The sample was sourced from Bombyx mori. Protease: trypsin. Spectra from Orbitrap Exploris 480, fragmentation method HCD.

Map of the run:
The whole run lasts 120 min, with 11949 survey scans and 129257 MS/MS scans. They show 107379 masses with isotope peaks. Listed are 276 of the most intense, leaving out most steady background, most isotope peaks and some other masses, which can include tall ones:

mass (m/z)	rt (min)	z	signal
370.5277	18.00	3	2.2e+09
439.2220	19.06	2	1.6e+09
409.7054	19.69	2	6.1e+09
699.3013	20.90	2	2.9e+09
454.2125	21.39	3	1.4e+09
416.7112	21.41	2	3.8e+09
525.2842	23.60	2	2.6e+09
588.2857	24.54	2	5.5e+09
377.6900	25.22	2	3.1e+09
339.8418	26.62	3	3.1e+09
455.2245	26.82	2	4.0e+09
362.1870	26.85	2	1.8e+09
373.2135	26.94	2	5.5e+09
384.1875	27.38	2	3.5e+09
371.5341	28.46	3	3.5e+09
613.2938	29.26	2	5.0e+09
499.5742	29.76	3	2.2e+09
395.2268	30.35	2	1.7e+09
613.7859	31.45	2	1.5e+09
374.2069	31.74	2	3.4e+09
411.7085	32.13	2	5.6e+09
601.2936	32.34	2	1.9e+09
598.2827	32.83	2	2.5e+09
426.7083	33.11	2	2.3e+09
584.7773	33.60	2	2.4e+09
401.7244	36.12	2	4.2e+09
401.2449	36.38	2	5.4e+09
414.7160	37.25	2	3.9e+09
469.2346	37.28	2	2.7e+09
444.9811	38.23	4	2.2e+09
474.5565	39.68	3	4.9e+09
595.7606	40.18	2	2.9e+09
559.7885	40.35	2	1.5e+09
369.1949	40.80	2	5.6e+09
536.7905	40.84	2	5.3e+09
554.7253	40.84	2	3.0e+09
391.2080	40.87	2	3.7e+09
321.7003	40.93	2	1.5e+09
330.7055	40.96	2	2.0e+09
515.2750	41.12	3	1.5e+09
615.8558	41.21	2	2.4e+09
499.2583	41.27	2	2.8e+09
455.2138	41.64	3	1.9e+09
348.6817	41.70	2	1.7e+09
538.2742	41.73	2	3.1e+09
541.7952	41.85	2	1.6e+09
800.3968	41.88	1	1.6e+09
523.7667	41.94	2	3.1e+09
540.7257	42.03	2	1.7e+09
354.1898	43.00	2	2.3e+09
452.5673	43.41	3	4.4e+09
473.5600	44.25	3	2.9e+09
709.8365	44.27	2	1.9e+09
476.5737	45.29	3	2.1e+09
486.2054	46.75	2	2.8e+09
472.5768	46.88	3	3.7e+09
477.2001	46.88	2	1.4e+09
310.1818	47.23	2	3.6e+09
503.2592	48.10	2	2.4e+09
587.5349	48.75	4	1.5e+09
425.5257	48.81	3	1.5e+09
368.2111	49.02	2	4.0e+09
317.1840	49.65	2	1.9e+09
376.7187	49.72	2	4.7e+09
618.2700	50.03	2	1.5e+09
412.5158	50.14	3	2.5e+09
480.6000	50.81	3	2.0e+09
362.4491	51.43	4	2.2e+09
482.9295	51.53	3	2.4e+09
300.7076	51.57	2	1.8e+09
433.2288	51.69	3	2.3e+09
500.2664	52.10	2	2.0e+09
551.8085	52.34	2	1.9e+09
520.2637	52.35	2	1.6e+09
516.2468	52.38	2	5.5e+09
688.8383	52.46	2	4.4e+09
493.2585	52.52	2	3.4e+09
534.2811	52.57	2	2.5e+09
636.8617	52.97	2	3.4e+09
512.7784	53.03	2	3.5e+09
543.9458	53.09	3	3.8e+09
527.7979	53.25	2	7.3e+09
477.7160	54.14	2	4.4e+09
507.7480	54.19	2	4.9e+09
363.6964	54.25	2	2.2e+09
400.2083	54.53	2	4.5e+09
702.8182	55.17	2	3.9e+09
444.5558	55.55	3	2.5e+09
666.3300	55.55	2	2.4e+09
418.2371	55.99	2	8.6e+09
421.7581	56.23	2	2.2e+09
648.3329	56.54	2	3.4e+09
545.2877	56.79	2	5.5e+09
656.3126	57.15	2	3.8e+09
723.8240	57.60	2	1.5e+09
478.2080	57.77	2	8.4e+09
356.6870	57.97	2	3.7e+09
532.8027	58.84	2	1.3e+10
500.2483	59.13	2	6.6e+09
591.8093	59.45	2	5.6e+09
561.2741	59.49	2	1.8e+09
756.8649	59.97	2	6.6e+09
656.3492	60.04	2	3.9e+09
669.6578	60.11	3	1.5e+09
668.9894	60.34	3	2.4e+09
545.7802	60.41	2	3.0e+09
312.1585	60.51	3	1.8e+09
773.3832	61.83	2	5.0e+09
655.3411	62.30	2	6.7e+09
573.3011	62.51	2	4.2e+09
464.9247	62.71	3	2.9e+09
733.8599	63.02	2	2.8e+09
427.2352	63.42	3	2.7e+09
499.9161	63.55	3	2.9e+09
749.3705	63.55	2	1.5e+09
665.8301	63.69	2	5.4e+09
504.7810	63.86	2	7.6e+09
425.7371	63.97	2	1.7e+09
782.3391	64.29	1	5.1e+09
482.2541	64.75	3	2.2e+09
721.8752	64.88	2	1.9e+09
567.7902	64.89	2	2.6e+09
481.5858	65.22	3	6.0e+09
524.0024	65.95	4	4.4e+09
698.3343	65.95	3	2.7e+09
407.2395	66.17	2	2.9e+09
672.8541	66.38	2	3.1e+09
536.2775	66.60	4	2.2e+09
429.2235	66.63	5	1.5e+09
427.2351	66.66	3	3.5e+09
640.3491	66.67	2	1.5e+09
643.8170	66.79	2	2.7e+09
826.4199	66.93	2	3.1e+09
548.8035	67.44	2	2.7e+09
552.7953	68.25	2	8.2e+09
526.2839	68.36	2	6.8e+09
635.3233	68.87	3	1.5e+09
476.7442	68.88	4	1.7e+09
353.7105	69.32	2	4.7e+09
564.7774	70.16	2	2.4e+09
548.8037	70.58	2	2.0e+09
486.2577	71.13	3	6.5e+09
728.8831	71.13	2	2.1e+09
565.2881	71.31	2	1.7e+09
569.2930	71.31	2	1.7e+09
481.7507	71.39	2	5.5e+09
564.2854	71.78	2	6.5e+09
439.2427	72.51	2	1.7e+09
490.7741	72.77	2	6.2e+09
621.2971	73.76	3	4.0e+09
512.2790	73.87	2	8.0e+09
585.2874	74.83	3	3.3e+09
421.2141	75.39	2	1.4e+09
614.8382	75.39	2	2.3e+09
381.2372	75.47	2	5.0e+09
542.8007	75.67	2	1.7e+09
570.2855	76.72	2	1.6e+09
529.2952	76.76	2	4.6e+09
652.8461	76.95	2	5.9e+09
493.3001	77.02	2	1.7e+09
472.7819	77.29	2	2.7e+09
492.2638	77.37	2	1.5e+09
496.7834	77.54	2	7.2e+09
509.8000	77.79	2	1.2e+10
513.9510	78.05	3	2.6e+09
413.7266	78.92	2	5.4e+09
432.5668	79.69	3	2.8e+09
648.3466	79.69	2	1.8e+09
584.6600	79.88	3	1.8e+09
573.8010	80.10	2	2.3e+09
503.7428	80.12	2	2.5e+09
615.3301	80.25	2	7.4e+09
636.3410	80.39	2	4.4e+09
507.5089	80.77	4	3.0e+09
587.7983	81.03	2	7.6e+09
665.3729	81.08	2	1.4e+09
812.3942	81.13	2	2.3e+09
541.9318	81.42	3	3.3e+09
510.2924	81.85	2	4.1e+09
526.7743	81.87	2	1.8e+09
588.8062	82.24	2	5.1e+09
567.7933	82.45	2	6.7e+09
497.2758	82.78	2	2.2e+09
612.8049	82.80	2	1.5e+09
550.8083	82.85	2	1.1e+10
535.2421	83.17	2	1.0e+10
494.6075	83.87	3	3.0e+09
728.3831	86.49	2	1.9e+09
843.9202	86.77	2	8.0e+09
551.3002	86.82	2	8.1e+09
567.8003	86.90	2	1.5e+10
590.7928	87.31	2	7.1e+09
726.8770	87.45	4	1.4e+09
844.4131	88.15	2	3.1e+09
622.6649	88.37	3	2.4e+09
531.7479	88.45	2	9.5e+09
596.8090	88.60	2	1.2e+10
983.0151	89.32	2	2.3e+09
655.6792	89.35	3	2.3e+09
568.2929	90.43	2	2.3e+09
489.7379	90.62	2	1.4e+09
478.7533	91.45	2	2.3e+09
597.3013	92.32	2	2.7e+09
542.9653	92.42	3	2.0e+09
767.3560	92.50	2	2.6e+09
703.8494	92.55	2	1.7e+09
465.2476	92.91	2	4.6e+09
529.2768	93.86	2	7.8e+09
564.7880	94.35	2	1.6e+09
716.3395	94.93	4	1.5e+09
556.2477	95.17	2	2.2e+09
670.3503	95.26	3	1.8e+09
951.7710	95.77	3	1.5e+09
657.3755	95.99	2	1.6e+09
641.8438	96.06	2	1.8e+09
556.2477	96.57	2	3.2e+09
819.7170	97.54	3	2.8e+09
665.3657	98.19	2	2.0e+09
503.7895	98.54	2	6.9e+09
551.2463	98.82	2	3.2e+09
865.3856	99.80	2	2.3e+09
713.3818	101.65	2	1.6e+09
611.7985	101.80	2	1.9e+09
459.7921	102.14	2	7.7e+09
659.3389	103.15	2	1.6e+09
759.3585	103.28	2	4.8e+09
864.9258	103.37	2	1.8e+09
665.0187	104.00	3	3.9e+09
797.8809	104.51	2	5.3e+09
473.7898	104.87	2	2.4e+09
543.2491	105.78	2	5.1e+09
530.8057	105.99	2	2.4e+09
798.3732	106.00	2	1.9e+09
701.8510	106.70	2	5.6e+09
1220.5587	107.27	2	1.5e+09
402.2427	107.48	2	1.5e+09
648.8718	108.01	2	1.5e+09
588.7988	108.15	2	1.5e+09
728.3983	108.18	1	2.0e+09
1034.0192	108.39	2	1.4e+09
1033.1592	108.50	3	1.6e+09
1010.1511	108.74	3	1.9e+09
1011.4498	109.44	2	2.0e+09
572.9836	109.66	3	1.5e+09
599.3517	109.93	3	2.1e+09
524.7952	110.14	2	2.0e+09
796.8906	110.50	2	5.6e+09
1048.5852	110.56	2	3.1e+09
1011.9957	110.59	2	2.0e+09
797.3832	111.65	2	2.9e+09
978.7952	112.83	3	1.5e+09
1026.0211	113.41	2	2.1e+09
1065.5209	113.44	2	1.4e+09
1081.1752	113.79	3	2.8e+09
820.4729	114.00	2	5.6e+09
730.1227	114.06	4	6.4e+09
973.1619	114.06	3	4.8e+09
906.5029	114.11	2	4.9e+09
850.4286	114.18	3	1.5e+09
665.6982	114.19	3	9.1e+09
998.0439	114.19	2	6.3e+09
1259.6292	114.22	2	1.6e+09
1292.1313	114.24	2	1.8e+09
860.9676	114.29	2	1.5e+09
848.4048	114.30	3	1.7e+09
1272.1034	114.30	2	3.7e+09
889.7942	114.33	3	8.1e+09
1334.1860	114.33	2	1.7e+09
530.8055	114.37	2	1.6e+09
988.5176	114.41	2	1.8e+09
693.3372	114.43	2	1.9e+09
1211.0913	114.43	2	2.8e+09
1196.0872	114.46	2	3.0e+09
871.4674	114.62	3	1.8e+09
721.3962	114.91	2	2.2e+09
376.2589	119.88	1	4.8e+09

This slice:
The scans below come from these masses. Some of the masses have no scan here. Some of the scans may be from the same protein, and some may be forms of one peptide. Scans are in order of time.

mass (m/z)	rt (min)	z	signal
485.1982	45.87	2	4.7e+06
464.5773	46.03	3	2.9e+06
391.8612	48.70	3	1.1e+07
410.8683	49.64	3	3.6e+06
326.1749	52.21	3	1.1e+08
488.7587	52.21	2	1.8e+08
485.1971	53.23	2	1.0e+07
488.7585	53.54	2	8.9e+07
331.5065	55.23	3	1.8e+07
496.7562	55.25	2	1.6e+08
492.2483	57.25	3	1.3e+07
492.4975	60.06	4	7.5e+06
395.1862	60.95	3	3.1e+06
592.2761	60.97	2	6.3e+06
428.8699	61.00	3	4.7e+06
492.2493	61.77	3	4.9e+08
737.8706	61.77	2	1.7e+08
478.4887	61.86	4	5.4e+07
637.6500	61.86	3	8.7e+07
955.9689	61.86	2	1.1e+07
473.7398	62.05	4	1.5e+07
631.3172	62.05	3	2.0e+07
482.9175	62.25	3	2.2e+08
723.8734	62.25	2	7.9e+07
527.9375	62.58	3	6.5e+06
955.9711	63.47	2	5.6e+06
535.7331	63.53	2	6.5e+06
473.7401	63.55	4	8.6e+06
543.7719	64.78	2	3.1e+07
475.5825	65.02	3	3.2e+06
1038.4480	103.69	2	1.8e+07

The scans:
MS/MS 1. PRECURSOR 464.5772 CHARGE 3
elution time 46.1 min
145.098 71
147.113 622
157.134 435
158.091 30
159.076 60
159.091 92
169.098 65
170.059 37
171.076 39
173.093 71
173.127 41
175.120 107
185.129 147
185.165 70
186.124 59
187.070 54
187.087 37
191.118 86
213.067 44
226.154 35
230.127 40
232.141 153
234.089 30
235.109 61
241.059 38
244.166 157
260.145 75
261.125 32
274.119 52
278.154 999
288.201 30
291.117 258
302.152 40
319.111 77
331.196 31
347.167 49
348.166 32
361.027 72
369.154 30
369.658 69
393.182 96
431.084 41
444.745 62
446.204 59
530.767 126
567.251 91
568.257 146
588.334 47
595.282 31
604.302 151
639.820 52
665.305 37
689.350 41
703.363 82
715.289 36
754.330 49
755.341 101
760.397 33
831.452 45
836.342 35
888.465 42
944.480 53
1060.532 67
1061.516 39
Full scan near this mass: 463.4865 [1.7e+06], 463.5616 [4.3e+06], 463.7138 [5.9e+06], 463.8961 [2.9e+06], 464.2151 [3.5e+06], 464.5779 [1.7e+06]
Interpretation: LAFGDGKDK[Formyl]TSPK
Match probability: 55%
Runners-up: LAFGDGKDKT[Formyl]SPK 30%
Source protein: a variant or close relative of Low molecular mass lipoprotein 3 (LP3, Q00802)
Peak annotations (first sequence):
y1	147.113
a2	157.134
b2	185.129
y2-H2O	226.154
y2	244.166
y3	331.196
y8^2	444.745
y10^2	530.767
y5	588.334
y11^2	604.302
y12^2	639.820
y6	703.363
y7	831.452
y8	888.465
y10	1060.532
b10	1061.516

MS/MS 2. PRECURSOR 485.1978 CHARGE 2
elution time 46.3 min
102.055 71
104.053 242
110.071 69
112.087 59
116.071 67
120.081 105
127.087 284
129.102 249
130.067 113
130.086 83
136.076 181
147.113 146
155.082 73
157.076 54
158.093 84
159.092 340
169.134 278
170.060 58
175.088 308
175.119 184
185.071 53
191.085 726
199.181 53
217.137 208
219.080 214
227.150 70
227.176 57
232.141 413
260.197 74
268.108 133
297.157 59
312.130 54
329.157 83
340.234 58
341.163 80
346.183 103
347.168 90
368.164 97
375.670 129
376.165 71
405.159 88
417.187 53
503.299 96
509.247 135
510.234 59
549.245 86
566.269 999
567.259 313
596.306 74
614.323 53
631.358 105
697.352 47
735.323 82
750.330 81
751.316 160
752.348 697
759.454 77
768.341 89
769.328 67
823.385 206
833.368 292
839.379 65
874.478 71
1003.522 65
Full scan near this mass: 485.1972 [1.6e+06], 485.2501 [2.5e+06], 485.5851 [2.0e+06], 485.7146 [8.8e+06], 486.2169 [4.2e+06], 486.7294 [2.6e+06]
Interpretation: unidentified

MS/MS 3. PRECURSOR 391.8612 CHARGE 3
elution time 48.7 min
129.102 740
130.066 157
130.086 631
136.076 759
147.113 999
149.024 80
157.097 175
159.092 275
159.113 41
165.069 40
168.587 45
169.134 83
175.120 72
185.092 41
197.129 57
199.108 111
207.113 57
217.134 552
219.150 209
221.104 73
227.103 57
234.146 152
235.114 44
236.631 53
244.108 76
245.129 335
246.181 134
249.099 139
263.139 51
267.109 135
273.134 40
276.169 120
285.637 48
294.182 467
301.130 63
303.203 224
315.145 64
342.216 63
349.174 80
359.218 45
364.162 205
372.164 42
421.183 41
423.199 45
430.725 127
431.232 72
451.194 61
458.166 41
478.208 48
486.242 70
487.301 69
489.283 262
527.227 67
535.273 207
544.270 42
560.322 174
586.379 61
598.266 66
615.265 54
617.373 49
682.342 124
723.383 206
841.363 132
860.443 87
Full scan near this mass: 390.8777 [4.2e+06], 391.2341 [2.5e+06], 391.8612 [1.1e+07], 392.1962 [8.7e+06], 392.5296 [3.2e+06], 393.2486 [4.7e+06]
Interpretation: SPEHYAWGVK
Match probability: 99%
Source protein: a variant or close relative of Low molecular mass lipoprotein 3 (LP3, Q00802)
Peak annotations:
y1-H2O	129.102
y1-NH3	130.086
immonium Y	136.076
y1	147.113
a2	157.097
immonium W	159.092
b2	185.092
internal PE-CO	199.108
internal PE	227.103
y4-NH3^2	236.631
internal WG	244.108
y2	246.181
internal EH-H2O	249.099
internal EH	267.109
internal HY-CO	273.134
internal HY	301.130
y3	303.203
internal AWG	315.145
internal PEH	364.162
a4	423.199
y7^2	430.725
b4	451.194
internal YAWG	478.208
y8-H2O^2	486.242
y4	489.283
internal PEHY	527.227
y5	560.322
internal PEHYA	598.266
y6	723.383
y7	860.443

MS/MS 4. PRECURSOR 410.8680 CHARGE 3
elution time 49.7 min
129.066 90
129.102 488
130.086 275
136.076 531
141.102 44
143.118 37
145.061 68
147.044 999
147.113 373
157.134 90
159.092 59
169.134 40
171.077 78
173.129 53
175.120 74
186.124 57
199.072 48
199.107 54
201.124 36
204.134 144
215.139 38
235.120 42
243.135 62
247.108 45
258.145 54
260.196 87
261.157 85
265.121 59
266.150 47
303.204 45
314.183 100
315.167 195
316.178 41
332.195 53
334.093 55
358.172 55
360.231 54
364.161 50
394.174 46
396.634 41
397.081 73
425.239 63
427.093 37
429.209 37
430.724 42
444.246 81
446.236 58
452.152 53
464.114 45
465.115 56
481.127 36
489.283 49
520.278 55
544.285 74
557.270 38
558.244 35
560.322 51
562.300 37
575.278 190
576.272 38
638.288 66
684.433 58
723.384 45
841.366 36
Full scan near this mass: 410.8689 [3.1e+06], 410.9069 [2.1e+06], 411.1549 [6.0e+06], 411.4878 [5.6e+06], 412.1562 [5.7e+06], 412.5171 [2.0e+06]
Relative to scan 3, the neutral mass is about 57.02 Da heavier. Shared peaks include that scan's y1, y3, y4, y5, y6 and y7^2.
Interpretation: GSPEHYAWGVK
Match probability: 98%
Source protein: a variant or close relative of Low molecular mass lipoprotein 3 (LP3, Q00802)
Peak annotations:
y1-H2O	129.102
y1-NH3	130.086
immonium Y	136.076
b2	145.061
y1	147.113
immonium W	159.092
y3	303.204
internal PEH	364.161
y7^2	430.724
y4	489.283
internal HYAW	558.244
y5	560.322
y6	723.384

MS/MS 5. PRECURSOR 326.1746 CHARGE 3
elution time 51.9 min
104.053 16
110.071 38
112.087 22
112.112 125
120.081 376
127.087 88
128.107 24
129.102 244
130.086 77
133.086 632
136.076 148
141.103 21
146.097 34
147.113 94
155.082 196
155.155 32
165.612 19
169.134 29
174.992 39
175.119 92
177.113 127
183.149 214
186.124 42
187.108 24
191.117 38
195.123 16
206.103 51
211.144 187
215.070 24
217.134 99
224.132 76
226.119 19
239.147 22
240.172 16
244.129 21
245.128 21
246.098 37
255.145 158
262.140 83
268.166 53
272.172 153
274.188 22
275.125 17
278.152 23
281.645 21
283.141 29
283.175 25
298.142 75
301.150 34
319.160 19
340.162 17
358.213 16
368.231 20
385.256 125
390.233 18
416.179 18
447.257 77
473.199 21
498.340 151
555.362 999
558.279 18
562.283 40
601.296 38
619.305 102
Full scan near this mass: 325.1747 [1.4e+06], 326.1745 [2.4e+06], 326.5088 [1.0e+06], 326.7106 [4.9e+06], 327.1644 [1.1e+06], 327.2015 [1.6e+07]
Interpretation: [Delta:H(2)C(2)]-LAFGDGKDK
Match probability: 85%
Source protein: a variant or close relative of Low molecular mass lipoprotein 3 (LP3, Q00802)
Peak annotations:
a1	112.112
immonium F	120.081
y1-H2O	129.102
y1-NH3	130.086
y1	147.113
a2	183.149
y3-NH3^2	187.108
b2	211.144
y4^2	224.132
y2-H2O	244.129
y2	262.140
y5^2	281.645
y6-H2O^2	301.150
b3	358.213
y3	390.233
internal DGKD	416.179
y4	447.257
y5	562.283
y6-H2O	601.296
y6	619.305

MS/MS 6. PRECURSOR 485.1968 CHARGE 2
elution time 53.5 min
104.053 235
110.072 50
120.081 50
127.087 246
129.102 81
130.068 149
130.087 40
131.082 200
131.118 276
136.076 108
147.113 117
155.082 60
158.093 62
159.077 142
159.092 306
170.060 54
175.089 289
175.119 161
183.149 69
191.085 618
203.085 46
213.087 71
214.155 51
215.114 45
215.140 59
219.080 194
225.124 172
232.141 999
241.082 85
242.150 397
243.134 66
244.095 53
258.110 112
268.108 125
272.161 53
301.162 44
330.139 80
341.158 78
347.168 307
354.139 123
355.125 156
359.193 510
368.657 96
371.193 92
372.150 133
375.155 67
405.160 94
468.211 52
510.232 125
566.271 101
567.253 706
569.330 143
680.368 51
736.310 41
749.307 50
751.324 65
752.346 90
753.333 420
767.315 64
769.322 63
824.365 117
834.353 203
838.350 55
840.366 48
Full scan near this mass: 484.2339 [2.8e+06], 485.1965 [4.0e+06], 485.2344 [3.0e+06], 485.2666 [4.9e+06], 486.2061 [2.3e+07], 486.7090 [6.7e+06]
Interpretation: no confident match

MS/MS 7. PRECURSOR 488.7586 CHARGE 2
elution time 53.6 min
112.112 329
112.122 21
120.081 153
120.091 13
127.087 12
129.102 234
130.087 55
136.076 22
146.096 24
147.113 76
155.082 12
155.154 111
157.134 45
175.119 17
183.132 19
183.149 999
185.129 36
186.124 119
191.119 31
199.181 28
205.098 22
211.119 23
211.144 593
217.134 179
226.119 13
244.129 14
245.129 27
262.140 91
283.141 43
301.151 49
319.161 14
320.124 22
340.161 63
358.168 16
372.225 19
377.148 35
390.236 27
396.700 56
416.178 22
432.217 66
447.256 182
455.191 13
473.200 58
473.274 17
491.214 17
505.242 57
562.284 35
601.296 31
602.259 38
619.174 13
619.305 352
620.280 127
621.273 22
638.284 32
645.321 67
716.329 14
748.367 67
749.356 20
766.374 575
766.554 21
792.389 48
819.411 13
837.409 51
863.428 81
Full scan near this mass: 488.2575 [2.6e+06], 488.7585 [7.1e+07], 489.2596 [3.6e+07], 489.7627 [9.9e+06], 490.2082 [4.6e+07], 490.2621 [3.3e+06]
Interpretation: unassigned

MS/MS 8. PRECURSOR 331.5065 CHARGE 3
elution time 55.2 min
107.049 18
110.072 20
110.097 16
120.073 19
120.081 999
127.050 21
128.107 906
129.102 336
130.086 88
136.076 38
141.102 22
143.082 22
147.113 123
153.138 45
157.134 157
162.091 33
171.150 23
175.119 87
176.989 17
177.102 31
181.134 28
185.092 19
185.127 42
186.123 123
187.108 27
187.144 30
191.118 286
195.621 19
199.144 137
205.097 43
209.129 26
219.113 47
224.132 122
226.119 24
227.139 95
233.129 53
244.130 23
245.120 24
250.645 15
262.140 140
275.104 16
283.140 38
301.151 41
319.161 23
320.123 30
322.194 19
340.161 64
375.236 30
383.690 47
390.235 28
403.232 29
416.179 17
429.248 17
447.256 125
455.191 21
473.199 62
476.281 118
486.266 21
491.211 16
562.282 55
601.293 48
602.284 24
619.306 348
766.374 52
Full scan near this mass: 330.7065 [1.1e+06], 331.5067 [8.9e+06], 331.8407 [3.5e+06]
Against scan 5, this peptide measures about 16.00 Da heavier. Shared peaks include that scan's y1, y2, y3, y4, y4^2, y5 and y6. Moved by the same mass: scan 5's b2 to 227.139.
Interpretation: [Acetyl]-LAFGDGKDK
Match probability: 85%
Source protein: a variant or close relative of Low molecular mass lipoprotein 3 (LP3, Q00802)
Peak annotations:
immonium F	120.081
a1	128.107
y1-H2O	129.102
y1-NH3	130.086
y1	147.113
internal FG-CO	177.102
internal GK	186.123
y3-NH3^2	187.108
internal AF-CO	191.118
y3^2	195.621
a2	199.144
internal FG	205.097
b2-H2O	209.129
internal AF	219.113
y4^2	224.132
b2	227.139
y2-H2O	244.130
y2	262.140
y6-H2O^2	301.151
internal FGD	320.123
y7^2	383.690
y3	390.235
internal DGKD	416.179
y4-H2O	429.248
y4	447.256
y5	562.282
y6-H2O	601.293
y6-NH3	602.284
y6	619.306
y7	766.374

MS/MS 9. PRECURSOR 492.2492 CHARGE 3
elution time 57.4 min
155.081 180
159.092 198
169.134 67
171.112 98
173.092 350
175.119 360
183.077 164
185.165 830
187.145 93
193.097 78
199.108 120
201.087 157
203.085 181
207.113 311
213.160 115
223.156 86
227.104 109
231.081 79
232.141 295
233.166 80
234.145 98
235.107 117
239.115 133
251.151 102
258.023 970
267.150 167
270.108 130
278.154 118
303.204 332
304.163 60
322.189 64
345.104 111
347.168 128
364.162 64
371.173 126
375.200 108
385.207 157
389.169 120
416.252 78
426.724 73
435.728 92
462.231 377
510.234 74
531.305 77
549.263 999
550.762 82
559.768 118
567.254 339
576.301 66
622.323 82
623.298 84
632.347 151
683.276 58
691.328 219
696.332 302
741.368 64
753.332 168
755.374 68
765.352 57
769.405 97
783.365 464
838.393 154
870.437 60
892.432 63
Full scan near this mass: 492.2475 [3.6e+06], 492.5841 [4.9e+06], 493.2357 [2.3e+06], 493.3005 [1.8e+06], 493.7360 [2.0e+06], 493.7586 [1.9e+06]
Interpretation: VIGSPEHYAW[Dioxidation]GVK
Match probability: 35%
Source protein: a variant or close relative of Low molecular mass lipoprotein 3 (LP3, Q00802), if the peptide is right
Peak annotations:
immonium W	159.092
a2	185.165
b2	213.160
y3	303.204
y9-H2O^2	550.762
y9^2	559.768
y6	755.374
y7	892.432

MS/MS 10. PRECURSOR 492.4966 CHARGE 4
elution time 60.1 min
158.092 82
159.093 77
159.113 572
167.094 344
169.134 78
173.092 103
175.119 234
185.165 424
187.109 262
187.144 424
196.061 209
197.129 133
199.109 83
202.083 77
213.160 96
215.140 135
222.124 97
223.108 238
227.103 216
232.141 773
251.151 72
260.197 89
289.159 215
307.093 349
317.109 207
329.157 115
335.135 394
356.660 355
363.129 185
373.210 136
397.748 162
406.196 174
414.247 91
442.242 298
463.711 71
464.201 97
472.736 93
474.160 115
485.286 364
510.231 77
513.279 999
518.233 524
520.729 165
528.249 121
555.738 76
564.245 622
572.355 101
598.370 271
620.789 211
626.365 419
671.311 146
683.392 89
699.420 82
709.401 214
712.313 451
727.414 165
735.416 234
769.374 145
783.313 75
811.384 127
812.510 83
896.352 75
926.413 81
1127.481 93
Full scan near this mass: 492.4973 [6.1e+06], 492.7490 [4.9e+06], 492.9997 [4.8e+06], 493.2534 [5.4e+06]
Interpretation: RDGLALTLSNDVH[Carbamidomethyl]GNDGR
Match probability: 75%
Source protein: a variant or close relative of Low molecular mass lipoprotein 3 (LP3, Q00802), if the peptide is right
Peak annotations:
y1-NH3	158.092
y1	175.119
internal LT-CO	187.144
internal LT-H2O	197.129
internal SN	202.083
internal LT	215.140
y2	232.141
internal SND	317.109
b3	329.157
y6^2	356.660
y7^2	406.196
a4	414.247
b4	442.242
y8^2	463.711
a5	485.286
b5	513.279
y5	518.233
y9^2	520.729
y10-NH3^2	555.738
y10^2	564.245
a6	598.370
y11^2	620.789
b6	626.365
y12^2	671.311
a7	699.420
b7-H2O	709.401
y6	712.313
b7	727.414
y7	811.384
y8	926.413
y10	1127.481

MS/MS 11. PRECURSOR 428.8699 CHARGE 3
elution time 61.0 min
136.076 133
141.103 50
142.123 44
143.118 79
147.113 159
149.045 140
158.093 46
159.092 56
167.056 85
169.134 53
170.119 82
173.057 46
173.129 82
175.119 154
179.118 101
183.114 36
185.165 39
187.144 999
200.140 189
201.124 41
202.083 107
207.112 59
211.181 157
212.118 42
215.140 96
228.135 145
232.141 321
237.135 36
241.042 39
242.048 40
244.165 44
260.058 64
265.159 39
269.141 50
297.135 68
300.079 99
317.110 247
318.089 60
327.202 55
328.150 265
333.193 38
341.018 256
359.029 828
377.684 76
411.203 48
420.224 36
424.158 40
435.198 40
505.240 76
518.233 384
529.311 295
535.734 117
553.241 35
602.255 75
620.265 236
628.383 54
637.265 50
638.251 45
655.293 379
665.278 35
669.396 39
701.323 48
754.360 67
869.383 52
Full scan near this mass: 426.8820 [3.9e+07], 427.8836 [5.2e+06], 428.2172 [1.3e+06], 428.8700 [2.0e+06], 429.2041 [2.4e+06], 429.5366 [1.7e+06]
Interpretation: TLSNDVHGNDGR
Match probability: 99%
Source protein: a variant or close relative of Low molecular mass lipoprotein 3 (LP3, Q00802)
Peak annotations:
y1-NH3	158.093
y1	175.119
a2	187.144
b2	215.140
y2	232.141
internal SND	317.110
y6^2	328.150
y7^2	377.684
internal HGND	424.158
y8^2	435.198
y5	518.233
y10^2	535.734
y6	655.293
y7	754.360
y8	869.383

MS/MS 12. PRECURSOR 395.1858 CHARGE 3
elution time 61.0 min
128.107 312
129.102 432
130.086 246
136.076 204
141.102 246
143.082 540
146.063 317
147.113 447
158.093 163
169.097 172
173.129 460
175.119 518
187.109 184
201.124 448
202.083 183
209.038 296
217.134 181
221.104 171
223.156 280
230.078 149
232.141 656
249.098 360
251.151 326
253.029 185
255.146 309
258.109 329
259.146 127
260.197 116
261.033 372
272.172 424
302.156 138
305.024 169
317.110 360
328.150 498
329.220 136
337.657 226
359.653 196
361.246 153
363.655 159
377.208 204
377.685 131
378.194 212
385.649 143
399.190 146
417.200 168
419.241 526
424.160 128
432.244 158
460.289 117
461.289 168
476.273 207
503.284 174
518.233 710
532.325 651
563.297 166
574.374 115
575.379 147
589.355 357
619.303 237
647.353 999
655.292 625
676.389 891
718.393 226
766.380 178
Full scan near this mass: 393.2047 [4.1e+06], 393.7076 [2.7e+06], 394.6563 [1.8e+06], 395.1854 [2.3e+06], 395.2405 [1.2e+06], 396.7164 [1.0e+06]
Relative to scan 11, the neutral mass is about 101.05 Da lighter. Recurring here: that scan's y1, y2, y5, y6, y6^2 and y7^2.
Interpretation: LSNDVHGNDGR
Match probability: 99%
Source protein: a variant or close relative of Low molecular mass lipoprotein 3 (LP3, Q00802)
Peak annotations:
y1-NH3	158.093
a2	173.129
y1	175.119
b2	201.124
y2	232.141
internal SND	317.110
y6^2	328.150
y7^2	377.685
internal HGND	424.160
y5	518.233
y6	655.292

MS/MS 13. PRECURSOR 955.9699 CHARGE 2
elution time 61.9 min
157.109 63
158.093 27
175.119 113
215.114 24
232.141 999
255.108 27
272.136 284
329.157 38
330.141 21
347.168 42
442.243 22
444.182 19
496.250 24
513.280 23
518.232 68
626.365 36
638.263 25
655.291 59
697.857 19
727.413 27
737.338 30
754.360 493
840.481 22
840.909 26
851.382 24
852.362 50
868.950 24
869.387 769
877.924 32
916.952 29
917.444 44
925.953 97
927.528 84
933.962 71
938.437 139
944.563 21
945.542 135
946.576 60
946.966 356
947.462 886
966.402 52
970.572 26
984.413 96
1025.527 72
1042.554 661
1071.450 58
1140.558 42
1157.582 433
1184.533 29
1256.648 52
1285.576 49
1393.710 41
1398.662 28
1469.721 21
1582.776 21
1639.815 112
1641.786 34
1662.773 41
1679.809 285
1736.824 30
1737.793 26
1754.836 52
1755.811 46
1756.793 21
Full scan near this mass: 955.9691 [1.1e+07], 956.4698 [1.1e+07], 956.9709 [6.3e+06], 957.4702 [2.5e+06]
Compared with scan 11, this peptide measures about 626.34 Da heavier. Shared peaks include that scan's y1, y2, y5, y6, y7 and y8.
Interpretation: RDGLALTLSN[Deamidated]DVHGNDGR
Match probability: 99%
Source protein: a variant or close relative of Low molecular mass lipoprotein 3 (LP3, Q00802)
Peak annotations:
y1-H2O	157.109
y1-NH3	158.093
y1	175.119
y2-NH3	215.114
y2	232.141
b2-NH3	255.108
b2	272.136
b3	329.157
y3-NH3	330.141
y3	347.168
b4	442.243
y4-NH3	444.182
b5-NH3	496.250
b5	513.280
y5	518.232
b6	626.365
y6-NH3	638.263
y6	655.291
b7	727.413
y7-NH3	737.338
y7	754.360
y8-H2O	851.382
y8-NH3	852.362
y8	869.387
y17^2	877.924
b9	927.528
prec-H2O^2	946.966
prec-NH3^2	947.462
y9-H2O	966.402
y9	984.413
b10-NH3	1025.527
b10	1042.554
y10	1071.450
b11-NH3	1140.558
b11	1157.582
y11	1184.533
b12	1256.648
y12	1285.576
b13	1393.710
y13	1398.662
y15	1582.776
y16	1639.815
b16-NH3	1662.773
b16	1679.809
b17	1736.824
y17-NH3	1737.793
y17	1754.836

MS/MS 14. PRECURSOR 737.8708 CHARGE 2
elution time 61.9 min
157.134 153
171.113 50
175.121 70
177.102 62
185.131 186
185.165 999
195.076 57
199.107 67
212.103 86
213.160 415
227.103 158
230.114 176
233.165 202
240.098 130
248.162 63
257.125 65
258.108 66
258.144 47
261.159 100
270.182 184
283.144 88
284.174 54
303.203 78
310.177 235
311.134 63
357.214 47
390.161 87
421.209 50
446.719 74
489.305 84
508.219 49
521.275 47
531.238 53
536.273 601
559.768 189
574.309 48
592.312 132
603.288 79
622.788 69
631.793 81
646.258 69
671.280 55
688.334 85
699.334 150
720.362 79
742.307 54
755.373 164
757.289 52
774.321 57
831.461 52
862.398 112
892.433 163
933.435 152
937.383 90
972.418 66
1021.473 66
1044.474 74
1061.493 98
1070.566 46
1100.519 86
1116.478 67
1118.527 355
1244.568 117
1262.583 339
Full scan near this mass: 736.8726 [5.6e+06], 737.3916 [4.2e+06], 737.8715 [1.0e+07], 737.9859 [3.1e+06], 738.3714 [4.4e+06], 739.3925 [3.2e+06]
Interpretation: VIGSPEHYAW[Dioxidation]GVK
Match probability: 90%
Source protein: a variant or close relative of Low molecular mass lipoprotein 3 (LP3, Q00802)
Peak annotations:
internal IG	171.113
a2	185.165
internal PE-CO	199.107
b2	213.160
internal PE	227.103
internal IGS	258.144
b3	270.182
y3	303.203
b4	357.214
y7^2	446.719
y4	521.275
y9^2	559.768
y5	592.312
y10^2	603.288
y11-H2O^2	622.788
y11^2	631.793
y12^2	688.334
b7	720.362
y6	755.373
y7	892.433
y8	1021.473
y9-H2O	1100.519
y9	1118.527
y11-H2O	1244.568
y11	1262.583

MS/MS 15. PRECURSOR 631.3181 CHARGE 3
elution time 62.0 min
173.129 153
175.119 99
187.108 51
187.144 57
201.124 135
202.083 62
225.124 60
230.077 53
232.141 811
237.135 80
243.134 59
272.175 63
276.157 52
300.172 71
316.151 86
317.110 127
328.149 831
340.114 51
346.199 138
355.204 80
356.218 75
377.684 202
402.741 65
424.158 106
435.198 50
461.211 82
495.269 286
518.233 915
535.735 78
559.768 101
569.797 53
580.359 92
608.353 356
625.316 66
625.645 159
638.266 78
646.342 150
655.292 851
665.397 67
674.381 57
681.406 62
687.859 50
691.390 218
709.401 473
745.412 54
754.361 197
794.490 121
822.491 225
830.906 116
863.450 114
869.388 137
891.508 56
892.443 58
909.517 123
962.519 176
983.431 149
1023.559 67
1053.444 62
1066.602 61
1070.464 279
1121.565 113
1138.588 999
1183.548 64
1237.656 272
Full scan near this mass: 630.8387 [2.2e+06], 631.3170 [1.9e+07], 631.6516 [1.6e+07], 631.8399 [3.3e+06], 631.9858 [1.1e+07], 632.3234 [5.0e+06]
Compared with scan 13, the neutral mass is about 18.99 Da lighter. Shared peaks include scan 13's y1, y2, y5, y6, y7 and y8. Shifted by that mass: scan 13's b10 to 1023.559, b11 to 1138.588, b12 to 1237.656.
Interpretation: RD[Dehydrated]GLALTLSNDVHGNDGR
Match probability: 85%
Source protein: a variant or close relative of Low molecular mass lipoprotein 3 (LP3, Q00802)
Peak annotations:
internal LS-CO	173.129
y1	175.119
internal LS	201.124
internal SN	202.083
internal ND	230.077
y2	232.141
internal VH	237.135
internal SND	317.110
y6^2	328.149
b7-H2O^2	346.199
b7^2	355.204
y7^2	377.684
b8-H2O^2	402.741
internal HGND	424.158
y8^2	435.198
y4	461.211
b5	495.269
y5	518.233
y10^2	535.735
b11^2	569.797
a6	580.359
b6	608.353
prec-H2O^3	625.316
prec-NH3^3	625.645
y6-NH3	638.266
y6	655.292
a7	681.406
b13^2	687.859
b7-H2O	691.390
b7	709.401
y7	754.361
a8	794.490
b8	822.491
b16^2	830.906
y8	869.388
b9-H2O	891.508
b9	909.517
y9	983.431
b10	1023.559
y10-NH3	1053.444
y10	1070.464
b11-NH3	1121.565
b11	1138.588
y11	1183.548
b12	1237.656

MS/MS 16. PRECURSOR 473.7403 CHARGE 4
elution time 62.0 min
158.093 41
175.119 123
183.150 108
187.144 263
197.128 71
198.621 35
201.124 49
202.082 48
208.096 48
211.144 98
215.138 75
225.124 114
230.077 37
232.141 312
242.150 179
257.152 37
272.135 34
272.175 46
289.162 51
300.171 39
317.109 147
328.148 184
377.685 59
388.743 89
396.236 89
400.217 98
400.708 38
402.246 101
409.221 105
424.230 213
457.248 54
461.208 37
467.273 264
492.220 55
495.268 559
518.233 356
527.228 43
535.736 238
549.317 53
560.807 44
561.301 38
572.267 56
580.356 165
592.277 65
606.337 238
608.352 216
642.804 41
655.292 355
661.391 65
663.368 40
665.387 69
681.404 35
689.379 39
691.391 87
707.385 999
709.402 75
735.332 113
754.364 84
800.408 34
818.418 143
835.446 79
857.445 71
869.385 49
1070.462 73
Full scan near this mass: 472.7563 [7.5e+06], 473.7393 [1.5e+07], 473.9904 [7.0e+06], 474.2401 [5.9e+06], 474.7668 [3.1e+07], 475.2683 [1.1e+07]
The same neutral mass as scan 15, in a different charge state and at about the same time. The peaks in common include scan 15's y5, y6, y6^2, y7, y7^2, y8, y10 and y10^2.
Interpretation: RD[Dehydrated]GLALTLSNDVHGNDGR
Match probability: 70%
Source protein: a variant or close relative of Low molecular mass lipoprotein 3 (LP3, Q00802), if the peptide is right
Peak annotations:
y1-NH3	158.093
y1	175.119
internal LT-CO	187.144
internal LT-H2O	197.128
internal LS	201.124
internal SN	202.082
internal LT	215.138
internal ND	230.077
y2	232.141
internal GLA	242.150
internal SND	317.109
y6^2	328.148
y7^2	377.685
a4	396.236
b4	424.230
y4	461.208
a5	467.273
y9^2	492.220
b5	495.268
y5	518.233
y10-NH3^2	527.228
y10^2	535.736
a6	580.356
y11^2	592.277
b6	608.352
y12^2	642.804
y6	655.292
a7	681.404
b7-H2O	691.391
b7	709.402
y7	754.364
y8	869.385
y10	1070.462

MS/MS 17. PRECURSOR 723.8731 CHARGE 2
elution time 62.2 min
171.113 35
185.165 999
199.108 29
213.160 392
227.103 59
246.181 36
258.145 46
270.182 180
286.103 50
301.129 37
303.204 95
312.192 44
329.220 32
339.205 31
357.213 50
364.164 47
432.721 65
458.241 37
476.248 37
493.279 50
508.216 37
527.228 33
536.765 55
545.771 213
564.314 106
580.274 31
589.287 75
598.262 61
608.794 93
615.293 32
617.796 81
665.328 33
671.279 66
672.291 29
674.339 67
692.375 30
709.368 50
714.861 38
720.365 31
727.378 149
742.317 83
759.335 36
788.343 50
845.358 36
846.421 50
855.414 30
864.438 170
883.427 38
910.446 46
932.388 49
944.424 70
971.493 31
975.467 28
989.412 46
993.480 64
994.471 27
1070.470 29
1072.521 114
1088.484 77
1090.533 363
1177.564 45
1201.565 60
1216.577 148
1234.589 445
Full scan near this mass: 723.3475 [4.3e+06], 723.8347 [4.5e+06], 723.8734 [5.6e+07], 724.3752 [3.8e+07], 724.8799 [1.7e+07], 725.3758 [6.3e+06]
Relative to scan 14, this peptide measures about 28.00 Da lighter. Shared peaks include that scan's b2, b3, b4, b7 and y3. Moved by the same mass, divided by the ion's charge: scan 14's y4 to 493.279, y5 to 564.314, y6 to 727.378, y7 to 864.438, y7^2 to 432.721.
Interpretation: VIGSPEHYAW[Trp->Kynurenin]GVK
Match probability: 90%
Source protein: a variant or close relative of Low molecular mass lipoprotein 3 (LP3, Q00802)
Peak annotations:
internal IG	171.113
a2	185.165
internal PE-CO	199.108
b2	213.160
internal PE	227.103
y2	246.181
internal IGS	258.145
b3	270.182
internal HY	301.129
y3	303.204
a4	329.220
b4-H2O	339.205
b4	357.213
internal PEH	364.164
y7^2	432.721
y4-NH3	476.248
y4	493.279
internal PEHY	527.228
y9-H2O^2	536.765
y9^2	545.771
y5	564.314
y10^2	589.287
internal PEHYA	598.262
y11-H2O^2	608.794
y11^2	617.796
y12-H2O^2	665.328
y12^2	674.339
a7	692.375
b7	720.365
y6	727.378
internal PEHYAW[Trp->Kynurenin]	788.343
y7	864.438
b8	883.427
y8-H2O	975.467
y8	993.480
y9-H2O	1072.521
y9	1090.533
y10	1177.564
b11	1201.565
y11-H2O	1216.577
y11	1234.589

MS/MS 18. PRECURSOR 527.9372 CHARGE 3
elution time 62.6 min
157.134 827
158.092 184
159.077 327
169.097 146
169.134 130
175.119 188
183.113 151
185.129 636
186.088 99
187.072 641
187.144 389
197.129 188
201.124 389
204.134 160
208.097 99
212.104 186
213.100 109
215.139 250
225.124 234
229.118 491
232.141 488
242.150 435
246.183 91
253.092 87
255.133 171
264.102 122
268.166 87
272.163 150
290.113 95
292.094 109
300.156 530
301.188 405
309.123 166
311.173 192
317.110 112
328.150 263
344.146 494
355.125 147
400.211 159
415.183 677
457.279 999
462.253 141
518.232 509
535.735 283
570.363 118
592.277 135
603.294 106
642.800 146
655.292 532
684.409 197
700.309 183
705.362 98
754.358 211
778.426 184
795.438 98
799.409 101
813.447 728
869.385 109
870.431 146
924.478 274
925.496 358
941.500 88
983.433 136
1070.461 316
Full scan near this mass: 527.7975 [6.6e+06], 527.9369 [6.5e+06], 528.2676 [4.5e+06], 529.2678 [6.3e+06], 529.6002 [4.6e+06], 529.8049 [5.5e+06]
Against scan 11, the neutral mass is about 297.20 Da heavier. Recurring here: that scan's y1, y2, y5, y6, y6^2, y7, y8 and y10^2.
Interpretation: LALTLSNDVHGNDGR
Match probability: 99%
Source protein: a variant or close relative of Low molecular mass lipoprotein 3 (LP3, Q00802)
Peak annotations:
a2	157.134
y1-NH3	158.092
y1	175.119
b2	185.129
y2	232.141
internal SND	317.110
y6^2	328.150
y5	518.232
y10^2	535.735
y11^2	592.277
y12^2	642.800
y6	655.292
y7	754.358
y8	869.385
y9	983.433
y10	1070.461

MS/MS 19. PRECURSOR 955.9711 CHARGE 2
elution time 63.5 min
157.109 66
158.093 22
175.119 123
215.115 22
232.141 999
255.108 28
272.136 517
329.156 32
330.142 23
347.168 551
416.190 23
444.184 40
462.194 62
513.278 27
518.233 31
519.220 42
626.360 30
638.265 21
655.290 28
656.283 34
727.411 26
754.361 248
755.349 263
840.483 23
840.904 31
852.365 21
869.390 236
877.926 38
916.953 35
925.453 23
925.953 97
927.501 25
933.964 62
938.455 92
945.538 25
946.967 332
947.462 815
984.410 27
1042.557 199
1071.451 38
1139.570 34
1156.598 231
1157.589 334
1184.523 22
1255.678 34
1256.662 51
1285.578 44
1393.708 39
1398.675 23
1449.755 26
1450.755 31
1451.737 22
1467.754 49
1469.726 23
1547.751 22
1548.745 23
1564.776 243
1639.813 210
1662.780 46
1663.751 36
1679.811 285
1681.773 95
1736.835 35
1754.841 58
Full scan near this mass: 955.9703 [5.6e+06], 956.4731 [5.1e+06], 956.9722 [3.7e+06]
The same precursor as scan 13, but 2 min later. The peaks in common include that scan's y9, y10, y11, y12, y13, y16, y17 and y17^2.
Interpretation: RDGLALTLSN[Deamidated]DVHGNDGR
Match probability: 98%
Source protein: a variant or close relative of Low molecular mass lipoprotein 3 (LP3, Q00802)
Peak annotations:
y1-H2O	157.109
y1-NH3	158.093
y1	175.119
y2-NH3	215.115
y2	232.141
b2-NH3	255.108
b2	272.136
b3	329.156
y3-NH3	330.142
y3	347.168
y4-NH3	444.184
b5	513.278
y5	518.233
b6	626.360
y6-NH3	638.265
y6	655.290
b7	727.411
y7	754.361
b8	840.483
y8-NH3	852.365
y8	869.390
y17^2	877.926
prec-H2O^2	946.967
prec-NH3^2	947.462
y9	984.410
b10	1042.557
y10	1071.451
b11-H2O	1139.570
b11	1157.589
y11	1184.523
b12	1256.662
y12	1285.578
b13	1393.708
y13	1398.675
b14	1450.755
y14	1469.726
b15-NH3	1547.751
b15-NH3 isotope	1548.745
b15	1564.776
y16	1639.813
b16-NH3	1662.780
b16	1679.811
b17	1736.835
y17	1754.841

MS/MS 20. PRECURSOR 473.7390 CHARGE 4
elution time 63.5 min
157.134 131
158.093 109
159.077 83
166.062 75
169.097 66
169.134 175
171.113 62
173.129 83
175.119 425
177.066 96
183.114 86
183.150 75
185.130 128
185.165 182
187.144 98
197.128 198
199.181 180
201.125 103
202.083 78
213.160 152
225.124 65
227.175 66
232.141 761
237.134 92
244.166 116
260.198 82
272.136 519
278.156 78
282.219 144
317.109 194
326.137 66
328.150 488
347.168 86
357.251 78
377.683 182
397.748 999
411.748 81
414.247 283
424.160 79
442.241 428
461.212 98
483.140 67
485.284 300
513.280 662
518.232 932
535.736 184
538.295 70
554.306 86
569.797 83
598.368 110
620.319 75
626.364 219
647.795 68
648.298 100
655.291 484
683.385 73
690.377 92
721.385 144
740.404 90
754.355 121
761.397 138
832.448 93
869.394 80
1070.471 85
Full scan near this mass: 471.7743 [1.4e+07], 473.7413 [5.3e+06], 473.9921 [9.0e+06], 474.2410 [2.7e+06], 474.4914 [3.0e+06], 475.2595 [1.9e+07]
Same neutral mass as scan 15, at another charge, but 2 min later. A modification may sit on another residue here, which would move the fragments between the two sites. The peaks in common include that scan's y5, y6, y6^2, y7, y7^2, y8, y10 and y10^2.
Interpretation: RDGLALT[Dehydrated]LSNDVHGNDGR
Match probability: 85%
Source protein: a variant or close relative of Low molecular mass lipoprotein 3 (LP3, Q00802)
Peak annotations:
internal LA-CO	157.134
y1-NH3	158.093
internal LT[Dehydrated]-CO	169.134
internal GL	171.113
internal LS-CO	173.129
y1	175.119
internal LS-H2O	183.114
internal LA	185.130
internal LT[Dehydrated]	197.128
internal LS	201.125
internal SN	202.083
y2	232.141
internal VH	237.134
b2	272.136
internal SND	317.109
y6^2	328.150
y3	347.168
y7^2	377.683
b8^2	411.748
a4	414.247
internal HGND	424.160
b4	442.241
y4	461.212
a5	485.284
b5	513.280
y5	518.232
y10^2	535.736
b11^2	569.797
a6	598.368
b6	626.364
y6	655.291
y7	754.355
y8	869.394
y10	1070.471

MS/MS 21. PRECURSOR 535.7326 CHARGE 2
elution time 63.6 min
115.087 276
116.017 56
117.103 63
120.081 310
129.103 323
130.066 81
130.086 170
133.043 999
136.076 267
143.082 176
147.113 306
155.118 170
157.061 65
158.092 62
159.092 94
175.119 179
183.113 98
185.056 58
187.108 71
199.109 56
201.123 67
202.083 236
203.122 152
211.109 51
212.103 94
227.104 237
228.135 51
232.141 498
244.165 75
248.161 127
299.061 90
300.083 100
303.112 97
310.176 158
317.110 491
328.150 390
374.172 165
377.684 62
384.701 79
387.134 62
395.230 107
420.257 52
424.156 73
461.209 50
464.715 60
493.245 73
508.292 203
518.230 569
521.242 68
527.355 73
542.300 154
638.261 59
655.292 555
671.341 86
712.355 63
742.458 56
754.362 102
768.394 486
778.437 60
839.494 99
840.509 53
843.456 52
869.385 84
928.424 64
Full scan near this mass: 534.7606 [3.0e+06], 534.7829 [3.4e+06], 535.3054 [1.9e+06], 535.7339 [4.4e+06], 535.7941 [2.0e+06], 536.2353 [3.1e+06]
Compared with scan 12, the neutral mass is about 113.08 Da lighter. Recurring here: scan 12's y1, y2, y5, y6, y6^2 and y7^2.
Interpretation: SNDVHGNDGR
Match probability: 99%
Source protein: a variant or close relative of Low molecular mass lipoprotein 3 (LP3, Q00802)
Peak annotations:
y1-NH3	158.092
y1	175.119
b2-NH3	185.056
b2	202.083
y2	232.141
b3-NH3	300.083
b3	317.110
y6^2	328.150
y7^2	377.684
internal HGND	424.156
y4	461.209
y5	518.230
y6-NH3	638.261
y6	655.292
y7	754.362
y8	869.385

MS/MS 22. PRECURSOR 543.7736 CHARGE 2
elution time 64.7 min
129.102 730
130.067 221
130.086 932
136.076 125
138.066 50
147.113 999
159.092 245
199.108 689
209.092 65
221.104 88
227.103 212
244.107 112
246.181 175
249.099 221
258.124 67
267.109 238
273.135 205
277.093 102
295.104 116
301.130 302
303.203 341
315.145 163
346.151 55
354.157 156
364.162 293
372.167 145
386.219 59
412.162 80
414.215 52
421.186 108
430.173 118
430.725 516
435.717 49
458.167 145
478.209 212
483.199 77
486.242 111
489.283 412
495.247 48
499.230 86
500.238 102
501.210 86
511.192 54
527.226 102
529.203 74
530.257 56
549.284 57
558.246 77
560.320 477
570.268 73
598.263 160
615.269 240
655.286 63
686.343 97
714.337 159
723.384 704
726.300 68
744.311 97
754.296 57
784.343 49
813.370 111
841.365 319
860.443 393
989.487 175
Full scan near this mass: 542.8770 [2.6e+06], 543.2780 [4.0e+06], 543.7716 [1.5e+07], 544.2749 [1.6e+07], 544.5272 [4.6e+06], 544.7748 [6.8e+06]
Against scan 3, this peptide measures about 87.03 Da lighter. Shared peaks include scan 3's y1, y2, y3, y4, y5, y6, y7 and y7^2. Shifted by that mass: scan 3's b4 to 364.162 (b3 here).
Interpretation: PEHYAWGVK
Match probability: 99%
Source protein: a variant or close relative of Low molecular mass lipoprotein 3 (LP3, Q00802)
Peak annotations:
y1-H2O	129.102
y1-NH3	130.086
immonium Y	136.076
y1	147.113
immonium W	159.092
a2	199.108
b2-H2O	209.092
b2	227.103
internal WG	244.107
y2	246.181
internal EH-H2O	249.099
internal AW	258.124
internal EH	267.109
internal HY-CO	273.135
internal HY	301.130
y3	303.203
internal AWG	315.145
b3-H2O	346.151
b3	364.162
internal HYA	372.167
internal EHY-H2O	412.162
internal AWGV	414.215
b7^2	421.186
internal EHY	430.173
y7^2	430.725
internal YAWG	478.209
y8-H2O^2	486.242
y4	489.283
y8^2	495.247
a4	499.230
internal EHYA	501.210
b4	527.226
internal HYAW	558.246
y5	560.320
a5	570.268
b5	598.263
y6	723.384
b6	784.343
a7	813.370
b7	841.365
y7	860.443
y8	989.487

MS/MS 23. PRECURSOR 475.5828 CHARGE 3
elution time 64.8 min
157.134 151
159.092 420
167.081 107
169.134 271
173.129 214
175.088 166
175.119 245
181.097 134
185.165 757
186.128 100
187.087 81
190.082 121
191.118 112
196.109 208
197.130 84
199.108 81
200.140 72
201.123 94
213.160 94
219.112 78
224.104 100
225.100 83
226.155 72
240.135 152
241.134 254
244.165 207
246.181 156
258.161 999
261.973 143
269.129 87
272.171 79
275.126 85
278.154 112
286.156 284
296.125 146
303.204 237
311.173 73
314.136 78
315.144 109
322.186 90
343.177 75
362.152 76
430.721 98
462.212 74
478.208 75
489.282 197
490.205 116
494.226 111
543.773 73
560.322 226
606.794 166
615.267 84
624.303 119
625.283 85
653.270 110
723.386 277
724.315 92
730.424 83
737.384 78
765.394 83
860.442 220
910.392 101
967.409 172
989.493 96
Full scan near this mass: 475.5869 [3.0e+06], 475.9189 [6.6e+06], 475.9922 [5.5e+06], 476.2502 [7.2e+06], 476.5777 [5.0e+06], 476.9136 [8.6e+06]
Compared with scan 17, the neutral mass is about 22.01 Da lighter. Recurring here: that scan's b2, y2 and y3. Shifted by that mass, divided by the ion's charge: scan 17's y11^2 to 606.794.
Interpretation: VIGS[Dehydrated]PEHYAWGVK
Match probability: 85%
Source protein: a variant or close relative of Low molecular mass lipoprotein 3 (LP3, Q00802)
Peak annotations:
immonium W	159.092
a2	185.165
b2	213.160
internal GS[Dehydrated]P	224.104
internal IGS[Dehydrated]	240.135
y2	246.181
internal S[Dehydrated]PE	296.125
y3	303.204
internal AWG	315.144
internal WGV	343.177
y7^2	430.721
internal YAWG	478.208
y4	489.282
y9^2	543.773
y5	560.322
y11^2	606.794
y6	723.386
y7	860.442
y8	989.493

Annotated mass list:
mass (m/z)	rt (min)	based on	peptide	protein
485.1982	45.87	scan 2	unassigned	-
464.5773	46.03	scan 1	LAFGDGKDK[Formyl]TSPK (site uncertain)	a variant or close relative of LP3
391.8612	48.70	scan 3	SPEHYAWGVK	a variant or close relative of LP3
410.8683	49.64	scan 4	GSPEHYAWGVK	a variant or close relative of LP3
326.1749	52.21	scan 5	[Delta:H(2)C(2)]-LAFGDGKDK	a variant or close relative of LP3
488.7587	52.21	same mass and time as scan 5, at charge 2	[Delta:H(2)C(2)]-LAFGDGKDK	a variant or close relative of LP3
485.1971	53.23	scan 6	unassigned	-
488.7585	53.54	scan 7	unassigned	-
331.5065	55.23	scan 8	[Acetyl]-LAFGDGKDK	a variant or close relative of LP3
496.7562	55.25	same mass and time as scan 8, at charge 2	[Acetyl]-LAFGDGKDK	a variant or close relative of LP3
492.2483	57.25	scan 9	VIGSPEHYAW[Dioxidation]GVK (only a guess)	a variant or close relative of LP3, if the peptide is right
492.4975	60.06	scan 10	RDGLALTLSNDVH[Carbamidomethyl]GNDGR (uncertain)	a variant or close relative of LP3, if the peptide is right
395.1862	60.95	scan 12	LSNDVHGNDGR	a variant or close relative of LP3
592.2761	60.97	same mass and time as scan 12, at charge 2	LSNDVHGNDGR	a variant or close relative of LP3
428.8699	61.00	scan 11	TLSNDVHGNDGR	a variant or close relative of LP3
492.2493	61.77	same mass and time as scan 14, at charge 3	VIGSPEHYAW[Dioxidation]GVK	a variant or close relative of LP3
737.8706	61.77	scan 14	VIGSPEHYAW[Dioxidation]GVK	a variant or close relative of LP3
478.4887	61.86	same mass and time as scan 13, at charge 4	RDGLALTLSN[Deamidated]DVHGNDGR	a variant or close relative of LP3
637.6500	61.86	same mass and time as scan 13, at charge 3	RDGLALTLSN[Deamidated]DVHGNDGR	a variant or close relative of LP3
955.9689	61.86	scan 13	RDGLALTLSN[Deamidated]DVHGNDGR	a variant or close relative of LP3
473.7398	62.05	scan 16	RD[Dehydrated]GLALTLSNDVHGNDGR (uncertain)	a variant or close relative of LP3, if the peptide is right
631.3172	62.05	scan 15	RD[Dehydrated]GLALTLSNDVHGNDGR	a variant or close relative of LP3
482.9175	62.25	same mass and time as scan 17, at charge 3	VIGSPEHYAW[Trp->Kynurenin]GVK	a variant or close relative of LP3
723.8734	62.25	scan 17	VIGSPEHYAW[Trp->Kynurenin]GVK	a variant or close relative of LP3
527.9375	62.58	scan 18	LALTLSNDVHGNDGR	a variant or close relative of LP3
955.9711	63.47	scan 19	RDGLALTLSN[Deamidated]DVHGNDGR	a variant or close relative of LP3
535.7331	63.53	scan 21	SNDVHGNDGR	a variant or close relative of LP3
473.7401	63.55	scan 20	RDGLALT[Dehydrated]LSNDVHGNDGR	a variant or close relative of LP3
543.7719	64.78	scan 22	PEHYAWGVK	a variant or close relative of LP3
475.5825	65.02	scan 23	VIGS[Dehydrated]PEHYAWGVK	a variant or close relative of LP3
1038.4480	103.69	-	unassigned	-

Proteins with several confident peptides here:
- Scans 1, 3, 4, 5, 8, 11, 12, 13, 14, 15, 17, 18, 19, 20, 21, 22 and 23: 11 peptides of Low molecular mass lipoprotein 3 (LP3, Q00802) or of its close relatives. Scans 9, 10 and 16 may belong here too.